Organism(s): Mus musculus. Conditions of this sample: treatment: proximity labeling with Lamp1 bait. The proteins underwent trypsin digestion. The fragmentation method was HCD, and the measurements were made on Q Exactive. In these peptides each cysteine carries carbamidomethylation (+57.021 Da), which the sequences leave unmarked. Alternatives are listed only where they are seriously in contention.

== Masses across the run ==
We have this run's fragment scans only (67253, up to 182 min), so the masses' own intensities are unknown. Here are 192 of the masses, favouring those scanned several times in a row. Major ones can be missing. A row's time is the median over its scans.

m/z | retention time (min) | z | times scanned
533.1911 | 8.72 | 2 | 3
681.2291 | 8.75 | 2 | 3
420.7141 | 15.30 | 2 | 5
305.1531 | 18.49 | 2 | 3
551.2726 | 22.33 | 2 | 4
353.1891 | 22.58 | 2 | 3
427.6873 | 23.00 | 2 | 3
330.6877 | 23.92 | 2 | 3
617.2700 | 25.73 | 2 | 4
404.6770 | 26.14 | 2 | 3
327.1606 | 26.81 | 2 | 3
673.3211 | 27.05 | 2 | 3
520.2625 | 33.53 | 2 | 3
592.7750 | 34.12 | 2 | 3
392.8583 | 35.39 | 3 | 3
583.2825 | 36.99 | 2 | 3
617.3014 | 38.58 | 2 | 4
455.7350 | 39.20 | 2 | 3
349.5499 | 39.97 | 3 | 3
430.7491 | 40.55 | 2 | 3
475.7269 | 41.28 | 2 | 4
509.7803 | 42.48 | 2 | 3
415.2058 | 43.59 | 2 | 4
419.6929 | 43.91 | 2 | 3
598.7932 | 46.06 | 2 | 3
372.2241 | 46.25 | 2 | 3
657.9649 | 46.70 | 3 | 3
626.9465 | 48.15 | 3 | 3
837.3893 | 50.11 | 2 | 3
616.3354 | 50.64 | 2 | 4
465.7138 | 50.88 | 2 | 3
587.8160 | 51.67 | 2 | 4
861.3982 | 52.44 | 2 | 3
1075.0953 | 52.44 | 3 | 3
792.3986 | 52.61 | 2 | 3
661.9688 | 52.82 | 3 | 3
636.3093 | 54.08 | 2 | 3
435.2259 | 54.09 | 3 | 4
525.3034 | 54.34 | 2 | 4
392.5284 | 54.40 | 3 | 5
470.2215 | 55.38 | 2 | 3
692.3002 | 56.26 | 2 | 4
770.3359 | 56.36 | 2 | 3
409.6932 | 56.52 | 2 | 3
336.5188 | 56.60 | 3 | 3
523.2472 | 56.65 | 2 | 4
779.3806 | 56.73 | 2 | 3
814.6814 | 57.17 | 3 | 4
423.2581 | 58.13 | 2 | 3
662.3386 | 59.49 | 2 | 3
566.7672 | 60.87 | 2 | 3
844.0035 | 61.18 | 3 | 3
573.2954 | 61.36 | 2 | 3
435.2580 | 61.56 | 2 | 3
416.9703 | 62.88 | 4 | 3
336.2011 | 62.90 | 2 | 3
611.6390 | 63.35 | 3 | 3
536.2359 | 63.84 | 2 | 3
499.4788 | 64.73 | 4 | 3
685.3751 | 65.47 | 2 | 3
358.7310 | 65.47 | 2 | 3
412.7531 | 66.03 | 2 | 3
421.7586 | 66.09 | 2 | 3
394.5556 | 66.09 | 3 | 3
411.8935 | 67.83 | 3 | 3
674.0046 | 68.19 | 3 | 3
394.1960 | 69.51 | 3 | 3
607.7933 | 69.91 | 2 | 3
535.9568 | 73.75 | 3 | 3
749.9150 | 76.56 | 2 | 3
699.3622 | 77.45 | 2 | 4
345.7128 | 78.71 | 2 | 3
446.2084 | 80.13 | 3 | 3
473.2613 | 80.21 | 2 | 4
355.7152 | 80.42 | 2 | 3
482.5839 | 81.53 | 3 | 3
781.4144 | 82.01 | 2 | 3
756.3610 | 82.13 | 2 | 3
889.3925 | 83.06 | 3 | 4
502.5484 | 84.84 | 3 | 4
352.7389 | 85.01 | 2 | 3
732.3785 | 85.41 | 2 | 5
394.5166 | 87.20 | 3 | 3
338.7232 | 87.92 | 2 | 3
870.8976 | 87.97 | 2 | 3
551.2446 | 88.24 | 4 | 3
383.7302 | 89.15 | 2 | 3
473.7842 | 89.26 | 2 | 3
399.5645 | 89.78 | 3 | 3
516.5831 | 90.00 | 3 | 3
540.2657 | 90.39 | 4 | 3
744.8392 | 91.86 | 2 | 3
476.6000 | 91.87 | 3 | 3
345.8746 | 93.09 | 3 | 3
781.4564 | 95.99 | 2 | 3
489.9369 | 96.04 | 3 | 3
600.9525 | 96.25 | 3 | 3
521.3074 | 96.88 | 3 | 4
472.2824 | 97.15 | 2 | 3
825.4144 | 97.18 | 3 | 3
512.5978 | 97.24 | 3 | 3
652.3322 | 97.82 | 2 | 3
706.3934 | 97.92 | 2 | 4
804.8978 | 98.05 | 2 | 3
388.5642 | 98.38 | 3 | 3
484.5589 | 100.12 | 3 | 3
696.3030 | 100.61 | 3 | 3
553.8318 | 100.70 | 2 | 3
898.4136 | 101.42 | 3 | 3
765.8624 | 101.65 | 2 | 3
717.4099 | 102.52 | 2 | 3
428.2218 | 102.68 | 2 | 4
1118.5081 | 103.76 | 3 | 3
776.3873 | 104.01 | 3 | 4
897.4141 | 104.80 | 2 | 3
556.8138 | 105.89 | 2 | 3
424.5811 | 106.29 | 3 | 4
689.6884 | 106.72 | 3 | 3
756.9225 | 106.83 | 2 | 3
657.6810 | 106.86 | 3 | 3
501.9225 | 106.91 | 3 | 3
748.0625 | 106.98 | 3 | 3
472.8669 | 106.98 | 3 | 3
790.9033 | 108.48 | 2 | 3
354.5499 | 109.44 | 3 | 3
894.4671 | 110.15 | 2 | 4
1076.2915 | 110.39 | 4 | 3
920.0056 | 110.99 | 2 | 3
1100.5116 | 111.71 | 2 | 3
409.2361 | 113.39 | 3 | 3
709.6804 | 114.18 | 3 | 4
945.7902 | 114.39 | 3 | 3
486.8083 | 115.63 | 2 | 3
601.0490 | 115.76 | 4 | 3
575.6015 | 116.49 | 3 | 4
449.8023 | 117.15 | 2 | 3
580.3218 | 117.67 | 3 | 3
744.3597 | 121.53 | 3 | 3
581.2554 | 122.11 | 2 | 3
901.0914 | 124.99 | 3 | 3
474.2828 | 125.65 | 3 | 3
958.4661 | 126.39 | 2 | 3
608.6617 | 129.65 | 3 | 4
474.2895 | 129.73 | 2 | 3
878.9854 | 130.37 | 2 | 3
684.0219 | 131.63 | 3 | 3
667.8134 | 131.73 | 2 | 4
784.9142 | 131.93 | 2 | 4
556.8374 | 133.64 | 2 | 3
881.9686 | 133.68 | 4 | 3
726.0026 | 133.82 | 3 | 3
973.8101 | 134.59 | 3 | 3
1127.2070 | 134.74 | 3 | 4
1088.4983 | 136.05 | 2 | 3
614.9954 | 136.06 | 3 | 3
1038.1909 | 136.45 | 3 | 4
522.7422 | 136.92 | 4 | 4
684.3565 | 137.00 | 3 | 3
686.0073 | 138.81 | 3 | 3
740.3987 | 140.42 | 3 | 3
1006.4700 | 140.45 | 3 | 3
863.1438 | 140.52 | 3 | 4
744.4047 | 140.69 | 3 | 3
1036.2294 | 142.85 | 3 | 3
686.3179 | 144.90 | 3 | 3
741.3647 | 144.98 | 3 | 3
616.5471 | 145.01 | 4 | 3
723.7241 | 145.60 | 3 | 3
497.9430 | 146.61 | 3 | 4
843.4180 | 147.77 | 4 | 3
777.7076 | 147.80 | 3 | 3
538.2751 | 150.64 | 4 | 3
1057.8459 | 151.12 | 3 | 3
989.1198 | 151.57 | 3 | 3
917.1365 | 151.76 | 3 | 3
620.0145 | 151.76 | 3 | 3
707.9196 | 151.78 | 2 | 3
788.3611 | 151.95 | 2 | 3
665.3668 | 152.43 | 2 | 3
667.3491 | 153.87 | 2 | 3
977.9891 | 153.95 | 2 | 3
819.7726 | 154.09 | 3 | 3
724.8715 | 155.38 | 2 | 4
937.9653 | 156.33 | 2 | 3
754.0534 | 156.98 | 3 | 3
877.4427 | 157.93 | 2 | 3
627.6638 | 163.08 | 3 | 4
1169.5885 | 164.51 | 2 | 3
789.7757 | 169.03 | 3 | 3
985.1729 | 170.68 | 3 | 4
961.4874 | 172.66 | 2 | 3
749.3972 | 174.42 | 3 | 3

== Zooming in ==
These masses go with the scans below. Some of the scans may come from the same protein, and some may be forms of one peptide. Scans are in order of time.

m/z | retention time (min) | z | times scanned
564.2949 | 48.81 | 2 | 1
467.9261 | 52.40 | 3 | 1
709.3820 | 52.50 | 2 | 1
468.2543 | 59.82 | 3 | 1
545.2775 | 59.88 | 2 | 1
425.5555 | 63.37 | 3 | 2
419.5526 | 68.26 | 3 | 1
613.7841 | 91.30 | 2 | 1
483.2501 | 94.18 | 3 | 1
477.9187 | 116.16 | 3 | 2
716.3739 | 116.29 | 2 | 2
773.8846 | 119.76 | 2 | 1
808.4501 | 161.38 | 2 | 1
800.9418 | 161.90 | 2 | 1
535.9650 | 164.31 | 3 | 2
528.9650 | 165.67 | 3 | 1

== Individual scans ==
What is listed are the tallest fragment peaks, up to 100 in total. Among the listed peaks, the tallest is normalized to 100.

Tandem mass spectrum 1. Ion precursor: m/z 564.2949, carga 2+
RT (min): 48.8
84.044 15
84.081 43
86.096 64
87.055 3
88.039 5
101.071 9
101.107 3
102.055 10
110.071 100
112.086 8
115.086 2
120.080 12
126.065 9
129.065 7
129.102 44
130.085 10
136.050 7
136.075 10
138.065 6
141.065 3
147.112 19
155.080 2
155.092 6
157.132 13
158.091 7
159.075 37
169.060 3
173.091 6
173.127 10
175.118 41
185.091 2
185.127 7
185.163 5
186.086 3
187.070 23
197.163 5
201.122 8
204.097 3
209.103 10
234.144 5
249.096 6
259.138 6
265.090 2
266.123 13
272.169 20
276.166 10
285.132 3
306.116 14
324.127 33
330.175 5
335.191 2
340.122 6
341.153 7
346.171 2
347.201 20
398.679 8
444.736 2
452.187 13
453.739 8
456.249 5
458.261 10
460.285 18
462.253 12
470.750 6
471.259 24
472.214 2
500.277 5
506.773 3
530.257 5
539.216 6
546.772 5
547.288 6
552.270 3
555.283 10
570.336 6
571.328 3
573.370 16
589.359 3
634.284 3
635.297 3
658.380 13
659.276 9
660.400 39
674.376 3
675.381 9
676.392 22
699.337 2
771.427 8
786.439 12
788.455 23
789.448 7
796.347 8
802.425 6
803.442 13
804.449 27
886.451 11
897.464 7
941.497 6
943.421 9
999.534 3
Matched peaks: no ion series assigned
Top hit: unassigned

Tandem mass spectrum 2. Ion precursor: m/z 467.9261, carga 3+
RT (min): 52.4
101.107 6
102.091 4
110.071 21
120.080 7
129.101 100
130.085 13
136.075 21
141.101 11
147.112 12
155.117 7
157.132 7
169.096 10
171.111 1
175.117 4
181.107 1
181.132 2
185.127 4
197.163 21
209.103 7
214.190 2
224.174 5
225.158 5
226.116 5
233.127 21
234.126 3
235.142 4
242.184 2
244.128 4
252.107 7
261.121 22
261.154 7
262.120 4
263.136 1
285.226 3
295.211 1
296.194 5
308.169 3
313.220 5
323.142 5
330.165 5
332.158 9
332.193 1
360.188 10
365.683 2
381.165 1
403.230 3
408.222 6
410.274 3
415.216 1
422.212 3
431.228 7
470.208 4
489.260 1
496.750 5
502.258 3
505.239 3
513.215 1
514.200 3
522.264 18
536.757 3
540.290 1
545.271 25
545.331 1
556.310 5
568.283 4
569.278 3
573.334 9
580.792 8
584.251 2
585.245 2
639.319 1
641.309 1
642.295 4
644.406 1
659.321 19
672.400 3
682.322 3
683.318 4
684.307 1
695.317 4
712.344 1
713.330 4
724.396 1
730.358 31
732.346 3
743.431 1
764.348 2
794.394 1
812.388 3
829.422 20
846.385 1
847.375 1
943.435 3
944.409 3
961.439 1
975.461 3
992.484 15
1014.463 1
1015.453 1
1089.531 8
Matched peaks: 101.11 = a1, 110.07 = immonium H, 120.08 = immonium F, 129.10 = y1-H2O, 130.09 = y1-NH3, 136.08 = immonium Y, 141.10 = internal AP-CO, 147.11 = y1, 157.13 = internal IA-CO, 169.10 = internal AP, 171.11 = internal VA, 181.11 = internal AH-CO, 185.13 = internal IA, 209.10 = internal AH, 214.19 = a2, 224.17 = b2-H2O, 225.16 = b2-NH3, 233.13 = internal PY-CO, 235.14 = internal YV-CO, 242.18 = b2, 244.13 = y2-NH3, 252.11 = internal HN, 261.12 = internal PY, 261.15 = y2, 263.14 = internal YV, 285.23 = a3, 295.21 = b3-H2O, 296.19 = b3-NH3, 308.17 = internal VAH, 313.22 = b3, 323.14 = internal AHN, 330.17 = y5^2, 332.16 = internal APY, 360.19 = internal PYV, 365.68 = y6^2, 408.22 = y3, 410.27 = b4, 415.22 = y7^2, 422.21 = internal VAHN, 431.23 = internal APYV, 470.21 = internal AHNF, 489.26 = b9-NH3^2, 496.75 = y8^2, 505.24 = y4-NH3, 513.22 = internal HNFN, 522.26 = y4, 536.76 = y9-NH3^2, 545.27 = y9^2, 556.31 = b5-NH3, 568.28 = internal PYVAH, 573.33 = b5, 580.79 = y10^2, 642.30 = y5-NH3, 644.41 = a6, 659.32 = y5, 672.40 = b6, 682.32 = internal PYVAHN, 713.33 = y6-NH3, 730.36 = y6, 743.43 = b7, 812.39 = y7-NH3, 829.42 = y7, 975.46 = y8-NH3, 992.48 = y8, 1089.53 = y9
Top hit: KIAPYVAHNFNK
Conf.: very strong
Protein: Pyruvate carboxylase, mitochondrial (Pc, Q05920)

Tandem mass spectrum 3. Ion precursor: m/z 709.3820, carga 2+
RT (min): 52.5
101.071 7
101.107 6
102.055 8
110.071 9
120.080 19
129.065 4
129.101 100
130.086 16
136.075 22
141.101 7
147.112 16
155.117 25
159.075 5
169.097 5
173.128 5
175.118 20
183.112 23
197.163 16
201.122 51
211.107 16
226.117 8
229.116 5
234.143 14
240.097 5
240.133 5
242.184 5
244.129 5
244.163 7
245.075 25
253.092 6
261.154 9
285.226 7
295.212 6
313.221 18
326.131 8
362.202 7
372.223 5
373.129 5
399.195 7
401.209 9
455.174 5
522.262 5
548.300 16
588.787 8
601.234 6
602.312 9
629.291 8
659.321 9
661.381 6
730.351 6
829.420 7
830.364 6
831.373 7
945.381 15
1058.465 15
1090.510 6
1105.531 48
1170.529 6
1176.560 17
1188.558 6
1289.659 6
Relative to scan 2, the neutral mass is about 15.99 Da heavier. Shared peaks include scan 2's b2, b3, y1, y2, y4, y5, y6 and y7. Moved by the same mass, divided by the ion's charge: that scan's y9 to 1105.53, y10^2 to 588.79.
Matched peaks: 101.11 = a1, 110.07 = immonium H, 120.08 = immonium F, 129.10 = y1-H2O, 130.09 = y1-NH3, 136.08 = immonium Y, 147.11 = y1, 242.18 = b2, 244.13 = y2-NH3, 261.15 = y2, 285.23 = a3, 295.21 = b3-H2O, 313.22 = b3, 522.26 = y4, 588.79 = y10^2, 659.32 = y5, 730.35 = y6, 829.42 = y7, 1105.53 = y9, 1176.56 = y10, 1289.66 = y11
Top hit: KIAP(+15.99)YVAHNFNK
Conf.: moderate
Protein: Pyruvate carboxylase, mitochondrial (Pc, Q05920), if the peptide is right

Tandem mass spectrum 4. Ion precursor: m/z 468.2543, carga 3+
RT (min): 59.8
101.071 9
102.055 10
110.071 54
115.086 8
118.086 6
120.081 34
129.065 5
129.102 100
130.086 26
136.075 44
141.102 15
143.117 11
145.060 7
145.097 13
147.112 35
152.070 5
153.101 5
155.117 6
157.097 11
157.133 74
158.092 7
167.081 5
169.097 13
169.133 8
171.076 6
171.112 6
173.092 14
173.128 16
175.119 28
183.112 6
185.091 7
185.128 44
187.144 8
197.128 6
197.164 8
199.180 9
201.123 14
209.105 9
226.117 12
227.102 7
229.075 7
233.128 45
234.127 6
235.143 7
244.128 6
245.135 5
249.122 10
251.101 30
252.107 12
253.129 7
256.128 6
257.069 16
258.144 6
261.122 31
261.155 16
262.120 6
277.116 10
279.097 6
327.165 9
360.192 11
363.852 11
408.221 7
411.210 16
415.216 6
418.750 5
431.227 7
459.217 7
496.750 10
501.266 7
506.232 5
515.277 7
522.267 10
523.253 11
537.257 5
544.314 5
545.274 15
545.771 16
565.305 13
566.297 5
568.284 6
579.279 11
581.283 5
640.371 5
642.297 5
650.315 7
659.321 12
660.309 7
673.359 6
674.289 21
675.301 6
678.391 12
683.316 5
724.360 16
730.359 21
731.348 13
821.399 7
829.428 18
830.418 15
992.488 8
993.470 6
Matched peaks: no ion series assigned
Top hit: no confident match

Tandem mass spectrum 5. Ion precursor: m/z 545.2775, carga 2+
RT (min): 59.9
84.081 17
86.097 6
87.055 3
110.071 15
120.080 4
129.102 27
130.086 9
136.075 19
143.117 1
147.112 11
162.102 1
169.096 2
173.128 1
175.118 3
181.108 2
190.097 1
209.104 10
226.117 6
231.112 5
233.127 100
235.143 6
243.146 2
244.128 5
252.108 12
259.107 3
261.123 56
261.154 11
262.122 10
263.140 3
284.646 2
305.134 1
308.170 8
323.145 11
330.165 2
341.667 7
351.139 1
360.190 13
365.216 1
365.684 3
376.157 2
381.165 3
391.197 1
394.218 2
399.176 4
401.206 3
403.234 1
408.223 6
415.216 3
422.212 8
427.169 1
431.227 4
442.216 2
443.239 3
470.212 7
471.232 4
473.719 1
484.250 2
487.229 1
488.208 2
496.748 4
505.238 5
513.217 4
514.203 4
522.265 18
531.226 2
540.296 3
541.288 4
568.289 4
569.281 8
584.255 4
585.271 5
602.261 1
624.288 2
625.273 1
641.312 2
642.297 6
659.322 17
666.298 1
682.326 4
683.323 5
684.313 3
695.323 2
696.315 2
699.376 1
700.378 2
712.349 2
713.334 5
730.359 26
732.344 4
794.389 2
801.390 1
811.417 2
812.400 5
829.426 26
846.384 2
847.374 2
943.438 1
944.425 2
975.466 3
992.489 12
Compared with scan 2, this peptide measures about 312.22 Da lighter. Recurring here: scan 2's y5, y5^2, y6, y6^2, y7, y7^2, y8 and y8^2. Moved by the same mass: that scan's b5 to 261.12 (b2 here), b6 to 360.19 (b3 here).
Matched peaks: 84.08 = immonium K-NH3, 87.06 = immonium N, 110.07 = immonium H, 120.08 = immonium F, 129.10 = y1-H2O, 130.09 = y1-NH3, 136.08 = immonium Y, 147.11 = y1, 181.11 = internal AH-CO, 209.10 = internal AH, 233.13 = a2, 235.14 = internal YV-CO, 243.15 = y2-H2O, 244.13 = y2-NH3, 252.11 = internal HN, 261.12 = b2, 261.15 = y2, 263.14 = internal YV, 284.65 = b5^2, 308.17 = internal VAH, 323.15 = internal AHN, 330.17 = y5^2, 341.67 = b6^2, 360.19 = b3, 365.68 = y6^2, 376.16 = internal NFN, 391.20 = y3-NH3, 399.18 = internal HNF, 403.23 = a4, 408.22 = y3, 415.22 = y7^2, 422.21 = internal VAHN, 431.23 = b4, 470.21 = internal AHNF, 471.23 = internal YVAH, 496.75 = y8^2, 505.24 = y4-NH3, 513.22 = internal HNFN, 522.27 = y4, 568.29 = b5, 642.30 = y5-NH3, 659.32 = y5, 682.33 = b6, 713.33 = y6-NH3, 730.36 = y6, 812.40 = y7-NH3, 829.43 = y7, 943.44 = b8, 975.47 = y8-NH3, 992.49 = y8
Top hit: PYVAHNFNK
Conf.: very strong
Protein: Pyruvate carboxylase, mitochondrial (Pc, Q05920)

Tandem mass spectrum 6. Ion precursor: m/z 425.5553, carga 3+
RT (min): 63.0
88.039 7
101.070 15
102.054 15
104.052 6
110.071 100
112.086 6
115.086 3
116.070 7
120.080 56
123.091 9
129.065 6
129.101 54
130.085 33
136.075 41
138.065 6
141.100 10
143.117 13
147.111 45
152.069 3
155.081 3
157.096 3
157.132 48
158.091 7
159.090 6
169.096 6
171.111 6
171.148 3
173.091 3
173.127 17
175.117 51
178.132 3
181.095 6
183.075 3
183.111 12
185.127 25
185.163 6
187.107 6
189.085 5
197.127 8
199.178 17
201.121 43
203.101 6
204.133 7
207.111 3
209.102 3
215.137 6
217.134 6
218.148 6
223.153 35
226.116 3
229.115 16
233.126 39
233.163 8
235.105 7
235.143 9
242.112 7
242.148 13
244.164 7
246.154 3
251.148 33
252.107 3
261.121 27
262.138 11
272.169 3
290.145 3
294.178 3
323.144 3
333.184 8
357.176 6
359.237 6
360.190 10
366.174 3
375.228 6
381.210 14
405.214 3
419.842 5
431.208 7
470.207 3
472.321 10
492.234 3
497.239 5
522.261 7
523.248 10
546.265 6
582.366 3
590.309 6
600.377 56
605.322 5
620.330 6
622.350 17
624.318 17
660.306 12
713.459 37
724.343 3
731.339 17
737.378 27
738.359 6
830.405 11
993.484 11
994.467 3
Matched peaks: 110.07 = immonium H, 120.08 = immonium F, 129.10 = y1-H2O, 130.09 = y1-NH3, 136.08 = immonium Y, 147.11 = y1, 157.13 = a2, 185.13 = b2, 262.14 = y2, 323.14 = internal AHN, 360.19 = internal PYV, 366.17 = y6^2, 497.24 = y8^2, 523.25 = y4, 660.31 = y5, 731.34 = y6, 830.41 = y7
Top hit: IAPYVAHNFN(+0.98)K
Conf.: strong
Protein: Pyruvate carboxylase, mitochondrial (Pc, Q05920)

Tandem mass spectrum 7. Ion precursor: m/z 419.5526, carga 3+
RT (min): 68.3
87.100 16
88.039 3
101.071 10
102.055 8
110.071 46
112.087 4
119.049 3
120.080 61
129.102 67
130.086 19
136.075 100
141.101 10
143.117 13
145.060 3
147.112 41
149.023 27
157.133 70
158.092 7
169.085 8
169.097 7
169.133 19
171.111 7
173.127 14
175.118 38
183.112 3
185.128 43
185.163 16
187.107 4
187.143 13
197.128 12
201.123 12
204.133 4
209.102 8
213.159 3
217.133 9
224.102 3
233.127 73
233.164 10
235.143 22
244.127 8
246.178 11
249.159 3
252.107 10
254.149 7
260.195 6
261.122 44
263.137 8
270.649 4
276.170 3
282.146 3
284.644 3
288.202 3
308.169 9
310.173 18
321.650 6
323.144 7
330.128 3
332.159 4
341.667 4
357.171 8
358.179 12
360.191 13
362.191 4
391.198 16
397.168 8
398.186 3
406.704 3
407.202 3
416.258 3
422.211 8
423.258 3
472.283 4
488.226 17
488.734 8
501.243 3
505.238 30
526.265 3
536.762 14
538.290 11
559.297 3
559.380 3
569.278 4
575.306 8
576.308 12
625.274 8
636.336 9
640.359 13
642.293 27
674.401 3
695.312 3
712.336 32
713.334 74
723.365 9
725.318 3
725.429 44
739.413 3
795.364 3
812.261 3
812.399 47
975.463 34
Against scan 6, this peptide measures about 18.01 Da lighter. Shared peaks include scan 6's b2 and y1. Moved by the same mass, divided by the ion's charge: that scan's y2 to 244.13, y4 to 505.24, y5 to 642.29, y6 to 713.33, y6^2 to 357.17.
Matched peaks: 110.07 = immonium H, 120.08 = immonium F, 129.10 = y1-H2O, 130.09 = y1-NH3, 136.08 = immonium Y, 141.10 = internal AP-CO, 143.12 = internal VA-CO, 147.11 = y1, 157.13 = a2, 169.10 = internal AP, 171.11 = internal VA, 185.13 = b2, 209.10 = internal AH, 233.13 = internal PY-CO, 235.14 = internal YV-CO, 244.13 = y2, 252.11 = internal HN, 261.12 = internal PY, 263.14 = internal YV, 308.17 = internal VAH, 321.65 = y5^2, 323.14 = internal AHN, 332.16 = internal APY, 357.17 = y6^2, 358.18 = y9^3, 360.19 = internal PYV, 391.20 = y3, 398.19 = y7-NH3^2, 406.70 = y7^2, 422.21 = internal VAHN, 505.24 = y4, 536.76 = y9^2, 625.27 = y5-NH3, 642.29 = y5, 713.33 = y6, 812.40 = y7, 975.46 = y8
Top hit: IAPYVAHNFN(-17.03)K
Conf.: moderate
Runners-up: IAPYVAHN(-17.03)FNK - very weak
Same sequence; the site is what is uncertain.
Protein: Pyruvate carboxylase, mitochondrial (Pc, Q05920), if the peptide is right

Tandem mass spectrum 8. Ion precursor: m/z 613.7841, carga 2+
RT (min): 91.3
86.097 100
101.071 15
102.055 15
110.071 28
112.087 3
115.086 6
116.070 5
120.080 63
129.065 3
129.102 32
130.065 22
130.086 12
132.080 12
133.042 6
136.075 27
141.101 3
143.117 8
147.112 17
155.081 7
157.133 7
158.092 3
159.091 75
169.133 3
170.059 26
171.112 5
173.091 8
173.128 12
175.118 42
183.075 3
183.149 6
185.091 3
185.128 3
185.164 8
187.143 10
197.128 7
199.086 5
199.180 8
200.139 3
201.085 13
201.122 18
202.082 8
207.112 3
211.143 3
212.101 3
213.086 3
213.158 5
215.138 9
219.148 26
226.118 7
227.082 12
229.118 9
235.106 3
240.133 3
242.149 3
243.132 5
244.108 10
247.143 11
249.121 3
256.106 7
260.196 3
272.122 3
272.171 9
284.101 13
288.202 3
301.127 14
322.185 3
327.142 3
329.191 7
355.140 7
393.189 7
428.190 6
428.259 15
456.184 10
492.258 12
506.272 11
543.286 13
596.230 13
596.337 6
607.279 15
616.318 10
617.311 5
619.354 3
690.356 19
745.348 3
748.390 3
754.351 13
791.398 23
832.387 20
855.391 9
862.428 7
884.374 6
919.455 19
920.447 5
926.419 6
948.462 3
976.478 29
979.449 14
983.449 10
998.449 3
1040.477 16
Matched peaks: 112.09 = immonium R-NH3, 120.08 = immonium F, 158.09 = y1-NH3, 159.09 = immonium W, 175.12 = y1, 244.11 = b2, 301.13 = b3, 329.19 = y3-CH4SO, 393.19 = y3, 428.26 = y4-CH4SO, 492.26 = y4, 543.29 = y5-CH4SO, 607.28 = y5, 690.36 = y6-CH4SO, 754.35 = y6, 791.40 = y7-CH4SO, 855.39 = y7, 919.46 = y9-CH4SO, 926.42 = y8, 976.48 = y10-CH4SO, 983.45 = y9, 1040.48 = y10
Top hit: WGGATFDVAM(+15.99)R
Conf.: very strong
Protein: Pyruvate carboxylase, mitochondrial (Pc, Q05920)

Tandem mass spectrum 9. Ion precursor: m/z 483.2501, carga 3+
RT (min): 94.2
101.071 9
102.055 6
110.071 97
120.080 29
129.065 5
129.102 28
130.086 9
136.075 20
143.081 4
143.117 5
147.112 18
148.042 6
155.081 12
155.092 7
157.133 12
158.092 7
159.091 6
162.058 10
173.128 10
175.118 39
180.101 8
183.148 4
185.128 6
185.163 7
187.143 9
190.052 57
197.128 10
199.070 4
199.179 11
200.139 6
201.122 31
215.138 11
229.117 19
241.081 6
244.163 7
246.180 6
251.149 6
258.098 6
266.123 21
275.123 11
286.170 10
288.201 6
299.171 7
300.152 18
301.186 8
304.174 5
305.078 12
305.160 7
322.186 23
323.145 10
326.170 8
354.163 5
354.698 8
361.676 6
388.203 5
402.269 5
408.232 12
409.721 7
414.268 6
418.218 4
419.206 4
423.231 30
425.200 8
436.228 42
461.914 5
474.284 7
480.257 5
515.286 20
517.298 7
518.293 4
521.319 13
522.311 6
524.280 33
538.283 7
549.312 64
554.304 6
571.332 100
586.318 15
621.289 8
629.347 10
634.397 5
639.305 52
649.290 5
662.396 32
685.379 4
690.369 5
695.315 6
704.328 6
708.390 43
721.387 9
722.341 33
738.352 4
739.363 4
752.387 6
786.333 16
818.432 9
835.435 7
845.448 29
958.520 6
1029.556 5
Matched peaks: 101.07 = immonium Q, 110.07 = immonium H, 120.08 = immonium F, 158.09 = y1-NH3, 175.12 = y1, 266.12 = b2, 299.17 = internal QGL, 304.17 = y2-H2O, 305.16 = y2-NH3, 322.19 = y2, 323.15 = b3, 408.23 = a4, 418.22 = b4-H2O, 419.21 = b4-NH3, 423.23 = y3, 436.23 = b4, 461.91 = precursor-CH4SO^3, 521.32 = a5, 524.28 = y4, 549.31 = b5, 634.40 = a6, 639.31 = y5, 662.40 = b6, 722.34 = y6-CH4SO
Top hit: HQGLLLM(+15.99)DTTFR
Conf.: very strong
Protein: Pyruvate carboxylase, mitochondrial (Pc, Q05920)

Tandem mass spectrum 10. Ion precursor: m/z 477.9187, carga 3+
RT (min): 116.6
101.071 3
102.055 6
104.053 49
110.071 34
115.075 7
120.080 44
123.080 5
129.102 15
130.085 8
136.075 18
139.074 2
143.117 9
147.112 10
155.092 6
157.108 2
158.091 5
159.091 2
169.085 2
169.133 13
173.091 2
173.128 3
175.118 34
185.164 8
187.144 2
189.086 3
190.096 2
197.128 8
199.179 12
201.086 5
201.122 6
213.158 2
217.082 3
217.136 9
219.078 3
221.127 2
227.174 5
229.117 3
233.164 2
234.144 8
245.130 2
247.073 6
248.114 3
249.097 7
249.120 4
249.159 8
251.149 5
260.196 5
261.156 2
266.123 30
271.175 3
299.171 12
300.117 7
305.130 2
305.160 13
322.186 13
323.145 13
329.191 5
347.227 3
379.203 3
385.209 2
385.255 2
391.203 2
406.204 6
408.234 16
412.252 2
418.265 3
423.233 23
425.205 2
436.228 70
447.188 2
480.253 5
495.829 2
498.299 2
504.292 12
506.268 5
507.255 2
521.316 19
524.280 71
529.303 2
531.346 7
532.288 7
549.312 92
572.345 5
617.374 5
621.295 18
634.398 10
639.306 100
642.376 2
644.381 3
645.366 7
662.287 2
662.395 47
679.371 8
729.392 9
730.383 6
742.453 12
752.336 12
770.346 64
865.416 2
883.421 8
Against scan 9, the neutral mass is about 15.99 Da lighter. Recurring here: that scan's b4, b5, b6, y1, y2, y3, y4 and y5.
Matched peaks: 101.07 = immonium Q, 104.05 = immonium M, 110.07 = immonium H, 120.08 = immonium F, 157.11 = y1-H2O, 158.09 = y1-NH3, 175.12 = y1, 189.09 = internal DT-CO, 199.18 = internal LL-CO, 217.08 = internal DT, 217.14 = internal LM-CO, 219.08 = internal MD-CO, 221.13 = internal TF-CO, 227.17 = internal LL, 245.13 = internal LM, 247.07 = internal MD, 248.11 = b2-H2O, 249.10 = b2-NH3, 249.12 = internal TF, 266.12 = b2, 299.17 = internal QGL, 305.16 = y2-NH3, 322.19 = y2, 323.15 = b3, 406.20 = y3-NH3, 408.23 = a4, 412.25 = internal QGLL, 423.23 = y3, 436.23 = b4, 506.27 = y4-H2O, 507.26 = y4-NH3, 521.32 = a5, 524.28 = y4, 532.29 = b5-NH3, 549.31 = b5, 621.30 = y5-H2O, 634.40 = a6, 639.31 = y5, 644.38 = b6-H2O, 645.37 = b6-NH3, 662.40 = b6, 752.34 = y6-H2O, 770.35 = y6, 865.42 = y7-H2O, 883.42 = y7
Top hit: HQGLLLMDTTFR
Conf.: very strong
Protein: Pyruvate carboxylase, mitochondrial (Pc, Q05920)

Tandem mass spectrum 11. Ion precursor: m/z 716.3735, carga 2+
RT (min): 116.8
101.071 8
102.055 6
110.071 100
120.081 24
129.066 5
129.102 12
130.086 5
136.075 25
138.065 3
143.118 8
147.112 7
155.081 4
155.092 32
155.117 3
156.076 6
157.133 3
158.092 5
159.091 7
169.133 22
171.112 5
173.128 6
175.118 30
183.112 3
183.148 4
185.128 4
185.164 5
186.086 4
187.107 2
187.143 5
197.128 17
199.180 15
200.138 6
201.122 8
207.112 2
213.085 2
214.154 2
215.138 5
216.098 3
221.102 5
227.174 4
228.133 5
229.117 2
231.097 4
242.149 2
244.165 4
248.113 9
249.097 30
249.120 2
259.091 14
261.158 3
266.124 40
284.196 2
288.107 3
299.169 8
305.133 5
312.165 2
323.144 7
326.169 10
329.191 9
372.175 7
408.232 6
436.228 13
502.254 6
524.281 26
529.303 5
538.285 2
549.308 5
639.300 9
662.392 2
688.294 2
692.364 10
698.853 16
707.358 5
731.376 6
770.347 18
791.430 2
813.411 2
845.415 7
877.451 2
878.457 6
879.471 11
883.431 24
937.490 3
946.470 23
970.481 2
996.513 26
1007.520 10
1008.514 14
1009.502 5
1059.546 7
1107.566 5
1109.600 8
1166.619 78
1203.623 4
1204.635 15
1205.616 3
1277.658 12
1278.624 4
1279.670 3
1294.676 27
Same neutral mass as scan 10, in a different charge state and at about the same time. Shared peaks include that scan's b4, b5, b6, y1, y4, y5, y6 and y7.
Matched peaks: 101.07 = immonium Q, 110.07 = immonium H, 120.08 = immonium F, 143.12 = internal GL-CO, 158.09 = y1-NH3, 171.11 = internal GL, 175.12 = y1, 186.09 = internal QG, 199.18 = internal LL-CO, 227.17 = internal LL, 248.11 = b2-H2O, 249.10 = b2-NH3, 249.12 = internal TF, 266.12 = b2, 284.20 = internal GLL, 299.17 = internal QGL, 305.13 = b3-H2O, 323.14 = b3, 408.23 = a4, 436.23 = b4, 524.28 = y4, 549.31 = b5, 639.30 = y5, 662.39 = b6, 707.36 = precursor-H2O^2, 770.35 = y6, 883.43 = y7, 996.51 = y8, 1009.50 = b9, 1109.60 = y9, 1166.62 = y10, 1277.66 = y11-NH3, 1294.68 = y11
Top hit: HQGLLLMDTTFR
Conf.: very strong
Protein: Pyruvate carboxylase, mitochondrial (Pc, Q05920)

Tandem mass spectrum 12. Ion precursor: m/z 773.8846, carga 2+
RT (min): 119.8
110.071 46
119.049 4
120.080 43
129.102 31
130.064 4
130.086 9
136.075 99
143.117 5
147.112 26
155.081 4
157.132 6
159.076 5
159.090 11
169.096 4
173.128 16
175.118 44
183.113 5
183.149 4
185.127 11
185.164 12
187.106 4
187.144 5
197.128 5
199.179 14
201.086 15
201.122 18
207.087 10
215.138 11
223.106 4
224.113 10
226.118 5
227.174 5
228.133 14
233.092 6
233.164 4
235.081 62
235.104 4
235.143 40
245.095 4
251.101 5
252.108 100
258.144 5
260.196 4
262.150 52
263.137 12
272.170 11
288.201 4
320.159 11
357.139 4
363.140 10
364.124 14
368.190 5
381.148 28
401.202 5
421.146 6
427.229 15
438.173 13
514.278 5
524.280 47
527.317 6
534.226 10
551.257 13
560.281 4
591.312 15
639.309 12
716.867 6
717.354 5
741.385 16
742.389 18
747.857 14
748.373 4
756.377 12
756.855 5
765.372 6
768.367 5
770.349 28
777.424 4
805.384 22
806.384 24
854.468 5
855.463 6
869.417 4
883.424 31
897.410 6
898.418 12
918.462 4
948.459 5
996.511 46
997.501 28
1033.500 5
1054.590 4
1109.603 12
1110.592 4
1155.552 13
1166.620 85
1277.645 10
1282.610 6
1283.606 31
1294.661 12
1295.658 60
Relative to scan 10, the neutral mass is about 115.02 Da heavier. Recurring here: that scan's y1, y4, y5, y6 and y7. Moved by the same mass: that scan's b2 to 381.15 (b3 here), b3 to 438.17 (b4 here), b4 to 551.26 (b5 here), b6 to 777.42 (b7 here).
Matched peaks: 110.07 = immonium H, 120.08 = immonium F, 175.12 = y1, 199.18 = internal LL-CO, 224.11 = a2, 227.17 = internal LL, 235.08 = b2-NH3, 252.11 = b2, 363.14 = b3-H2O, 364.12 = b3-NH3, 381.15 = b3, 421.15 = b4-NH3, 438.17 = b4, 524.28 = y4, 534.23 = b5-NH3, 551.26 = b5, 639.31 = y5, 716.87 = y12^2, 765.37 = precursor-NH3^2, 770.35 = y6, 777.42 = b7, 883.42 = y7, 996.51 = y8, 1109.60 = y9, 1166.62 = y10, 1277.65 = y11-H2O, 1295.66 = y11
Top hit: NHQ(+0.98)GLLLMDTTFR
Conf.: very strong
Protein: Pyruvate carboxylase, mitochondrial (Pc, Q05920)

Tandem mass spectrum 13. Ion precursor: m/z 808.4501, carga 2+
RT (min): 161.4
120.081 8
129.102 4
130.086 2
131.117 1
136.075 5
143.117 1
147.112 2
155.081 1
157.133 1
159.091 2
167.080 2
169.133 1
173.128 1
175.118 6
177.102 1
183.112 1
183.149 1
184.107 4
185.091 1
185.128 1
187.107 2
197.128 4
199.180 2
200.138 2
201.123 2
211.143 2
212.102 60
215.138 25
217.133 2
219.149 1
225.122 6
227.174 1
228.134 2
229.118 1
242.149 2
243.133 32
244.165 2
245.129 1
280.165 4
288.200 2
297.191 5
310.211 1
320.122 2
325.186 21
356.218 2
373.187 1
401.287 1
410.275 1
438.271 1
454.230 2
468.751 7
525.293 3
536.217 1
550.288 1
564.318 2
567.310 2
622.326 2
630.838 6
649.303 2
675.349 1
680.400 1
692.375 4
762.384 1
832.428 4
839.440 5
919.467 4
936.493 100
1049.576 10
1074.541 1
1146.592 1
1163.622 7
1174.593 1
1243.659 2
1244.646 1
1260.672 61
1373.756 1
Matched peaks: 120.08 = immonium F, 175.12 = y1, 183.15 = internal IP-CO, 184.11 = internal PN-CO, 199.18 = internal LI-CO, 200.14 = internal NI-CO, 211.14 = internal IP, 212.10 = internal PN, 215.14 = a2, 217.13 = internal PF-CO, 225.12 = b2-H2O, 227.17 = internal LI, 228.13 = internal NI, 243.13 = b2, 245.13 = internal PF, 288.20 = y2, 325.19 = internal IPN, 356.22 = b3, 373.19 = internal PFQ, 401.29 = y3, 438.27 = internal LIPN, 468.75 = y7^2, 525.29 = y8^2, 536.22 = internal PFQM(+31.99), 550.29 = b5-NH3, 564.32 = y4, 567.31 = b5, 622.33 = y10-NH3^2, 630.84 = y10^2, 649.30 = internal PFQM(+31.99)L, 675.35 = y5-NH3, 680.40 = b6, 692.38 = y5, 762.38 = internal PFQM(+31.99)LL, 839.44 = y6, 919.47 = y7-NH3, 936.49 = y7, 1049.58 = y8, 1146.59 = y9-NH3, 1163.62 = y9, 1243.66 = y10-NH3, 1260.67 = y10, 1373.76 = y11
Top hit: ELIPNIPFQM(+31.99)LLR
Conf.: strong
Protein: Pyruvate carboxylase, mitochondrial (Pc, Q05920)

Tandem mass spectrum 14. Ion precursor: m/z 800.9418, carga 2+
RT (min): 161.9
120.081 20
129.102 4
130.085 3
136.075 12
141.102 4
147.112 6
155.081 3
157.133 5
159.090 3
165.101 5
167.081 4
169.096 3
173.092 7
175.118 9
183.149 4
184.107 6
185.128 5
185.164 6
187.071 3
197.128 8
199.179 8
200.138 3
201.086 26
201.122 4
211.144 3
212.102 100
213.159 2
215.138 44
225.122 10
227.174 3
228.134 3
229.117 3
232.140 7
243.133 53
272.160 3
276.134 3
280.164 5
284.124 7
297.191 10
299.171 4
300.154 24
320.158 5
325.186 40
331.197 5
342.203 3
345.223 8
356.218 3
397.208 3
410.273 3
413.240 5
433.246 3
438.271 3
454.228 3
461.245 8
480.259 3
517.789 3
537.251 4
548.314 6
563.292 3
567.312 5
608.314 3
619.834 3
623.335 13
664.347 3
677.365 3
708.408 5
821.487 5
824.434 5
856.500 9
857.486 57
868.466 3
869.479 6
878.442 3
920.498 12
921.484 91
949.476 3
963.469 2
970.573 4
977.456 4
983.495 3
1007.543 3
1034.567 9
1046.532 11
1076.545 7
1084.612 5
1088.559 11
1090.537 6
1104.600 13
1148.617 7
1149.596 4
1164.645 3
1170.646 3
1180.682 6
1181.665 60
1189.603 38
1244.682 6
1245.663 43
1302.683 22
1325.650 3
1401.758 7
Compared with scan 13, the neutral mass is about 15.02 Da lighter. Shared peaks include scan 13's b2, b3, b5 and y1. Moved by the same mass, divided by the ion's charge: that scan's y5 to 677.37, y6 to 824.43, y7 to 921.48, y7^2 to 461.25, y8 to 1034.57.
Matched peaks: 120.08 = immonium F, 175.12 = y1, 215.14 = a2, 225.12 = b2-H2O, 243.13 = b2, 325.19 = internal IPN, 356.22 = b3, 438.27 = internal LIPN, 461.25 = y7^2, 517.79 = y8^2, 567.31 = b5, 623.34 = y10^2, 677.37 = y5, 824.43 = y6, 857.49 = y7-CH4SO, 921.48 = y7, 970.57 = y8-CH4SO, 1034.57 = y8, 1084.61 = y9-CH4SO, 1148.62 = y9, 1181.67 = y10-CH4SO, 1245.66 = y10
Top hit: ELIPNIPFQ(+0.98)M(+15.99)LLR
Conf.: very strong
Protein: Pyruvate carboxylase, mitochondrial (Pc, Q05920)

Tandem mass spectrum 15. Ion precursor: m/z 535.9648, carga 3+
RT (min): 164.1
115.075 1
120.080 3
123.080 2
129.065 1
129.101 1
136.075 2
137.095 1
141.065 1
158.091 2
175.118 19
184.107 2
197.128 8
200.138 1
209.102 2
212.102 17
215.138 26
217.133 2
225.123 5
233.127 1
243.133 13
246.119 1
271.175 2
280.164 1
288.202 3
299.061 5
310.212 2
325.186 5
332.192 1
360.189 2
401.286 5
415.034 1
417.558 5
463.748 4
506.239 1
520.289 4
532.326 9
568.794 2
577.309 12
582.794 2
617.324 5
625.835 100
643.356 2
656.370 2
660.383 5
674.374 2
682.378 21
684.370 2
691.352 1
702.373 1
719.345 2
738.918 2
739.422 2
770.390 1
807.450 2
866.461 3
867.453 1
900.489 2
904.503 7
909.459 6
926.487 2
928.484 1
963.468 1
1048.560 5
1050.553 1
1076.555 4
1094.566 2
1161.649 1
Matched peaks: no ion series assigned
Top hit: unknown

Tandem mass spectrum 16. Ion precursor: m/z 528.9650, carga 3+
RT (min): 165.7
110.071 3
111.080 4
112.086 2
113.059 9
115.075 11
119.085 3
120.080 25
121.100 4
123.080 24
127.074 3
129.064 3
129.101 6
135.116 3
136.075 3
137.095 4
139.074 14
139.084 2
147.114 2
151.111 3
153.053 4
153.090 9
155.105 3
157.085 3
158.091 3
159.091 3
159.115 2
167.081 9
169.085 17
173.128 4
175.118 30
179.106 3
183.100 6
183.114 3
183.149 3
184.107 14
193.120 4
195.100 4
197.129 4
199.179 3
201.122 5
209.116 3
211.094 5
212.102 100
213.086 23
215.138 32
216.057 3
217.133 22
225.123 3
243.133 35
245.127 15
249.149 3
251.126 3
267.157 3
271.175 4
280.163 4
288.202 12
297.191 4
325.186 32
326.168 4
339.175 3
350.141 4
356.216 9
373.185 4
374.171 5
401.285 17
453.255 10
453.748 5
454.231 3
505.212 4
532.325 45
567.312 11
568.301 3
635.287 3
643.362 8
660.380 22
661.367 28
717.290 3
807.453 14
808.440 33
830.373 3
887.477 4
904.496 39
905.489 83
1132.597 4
Compared with scan 14, this peptide measures about 16.00 Da lighter. The peaks in common include scan 14's b2, b3, b5 and y1. Moved by the same mass: scan 14's y5 to 661.37, y6 to 808.44, y7 to 905.49.
Matched peaks: 112.09 = immonium R-NH3, 120.08 = immonium F, 158.09 = y1-NH3, 175.12 = y1, 184.11 = internal PN-CO, 212.10 = internal PN, 215.14 = a2, 217.13 = internal PF-CO, 225.12 = b2-H2O, 243.13 = b2, 245.13 = internal PF, 271.18 = y2-NH3, 288.20 = y2, 325.19 = internal IPN, 356.22 = b3, 374.17 = internal PFQ(+0.98), 401.29 = y3, 505.21 = internal PFQ(+0.98)M, 532.33 = y4, 567.31 = b5, 661.37 = y5, 808.44 = y6, 905.49 = y7
Top hit: ELIPNIPFQ(+0.98)MLLR
Conf.: strong
Protein: Pyruvate carboxylase, mitochondrial (Pc, Q05920)

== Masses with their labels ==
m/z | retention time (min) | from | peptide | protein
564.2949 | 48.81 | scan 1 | unknown | -
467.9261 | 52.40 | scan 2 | KIAPYVAHNFNK | Pc
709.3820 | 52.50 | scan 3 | KIAP(+15.99)YVAHNFNK (uncertain) | Pc, if the peptide is right
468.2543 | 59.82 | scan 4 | unknown | -
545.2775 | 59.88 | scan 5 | PYVAHNFNK | Pc
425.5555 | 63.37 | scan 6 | IAPYVAHNFN(+0.98)K | Pc
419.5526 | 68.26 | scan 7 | IAPYVAHNFN(-17.03)K (uncertain) | Pc, if the peptide is right
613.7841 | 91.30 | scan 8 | WGGATFDVAM(+15.99)R | Pc
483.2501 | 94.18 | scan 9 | HQGLLLM(+15.99)DTTFR | Pc
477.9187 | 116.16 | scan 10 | HQGLLLMDTTFR | Pc
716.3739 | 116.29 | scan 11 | HQGLLLMDTTFR | Pc
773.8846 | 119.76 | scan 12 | NHQ(+0.98)GLLLMDTTFR | Pc
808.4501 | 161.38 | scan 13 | ELIPNIPFQM(+31.99)LLR | Pc
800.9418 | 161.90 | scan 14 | ELIPNIPFQ(+0.98)M(+15.99)LLR | Pc
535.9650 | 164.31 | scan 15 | unknown | -
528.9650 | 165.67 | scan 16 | ELIPNIPFQ(+0.98)MLLR | Pc

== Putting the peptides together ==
- Scans 2, 5, 6, 8, 9, 10, 11, 12, 13, 14 and 16: 7 peptides of Pyruvate carboxylase, mitochondrial (Pc, Q05920). These scans cover residues 559-571, 589-600, 607-617 and 632-644 of its 1178 residues. Scans 3 and 7 may belong here too.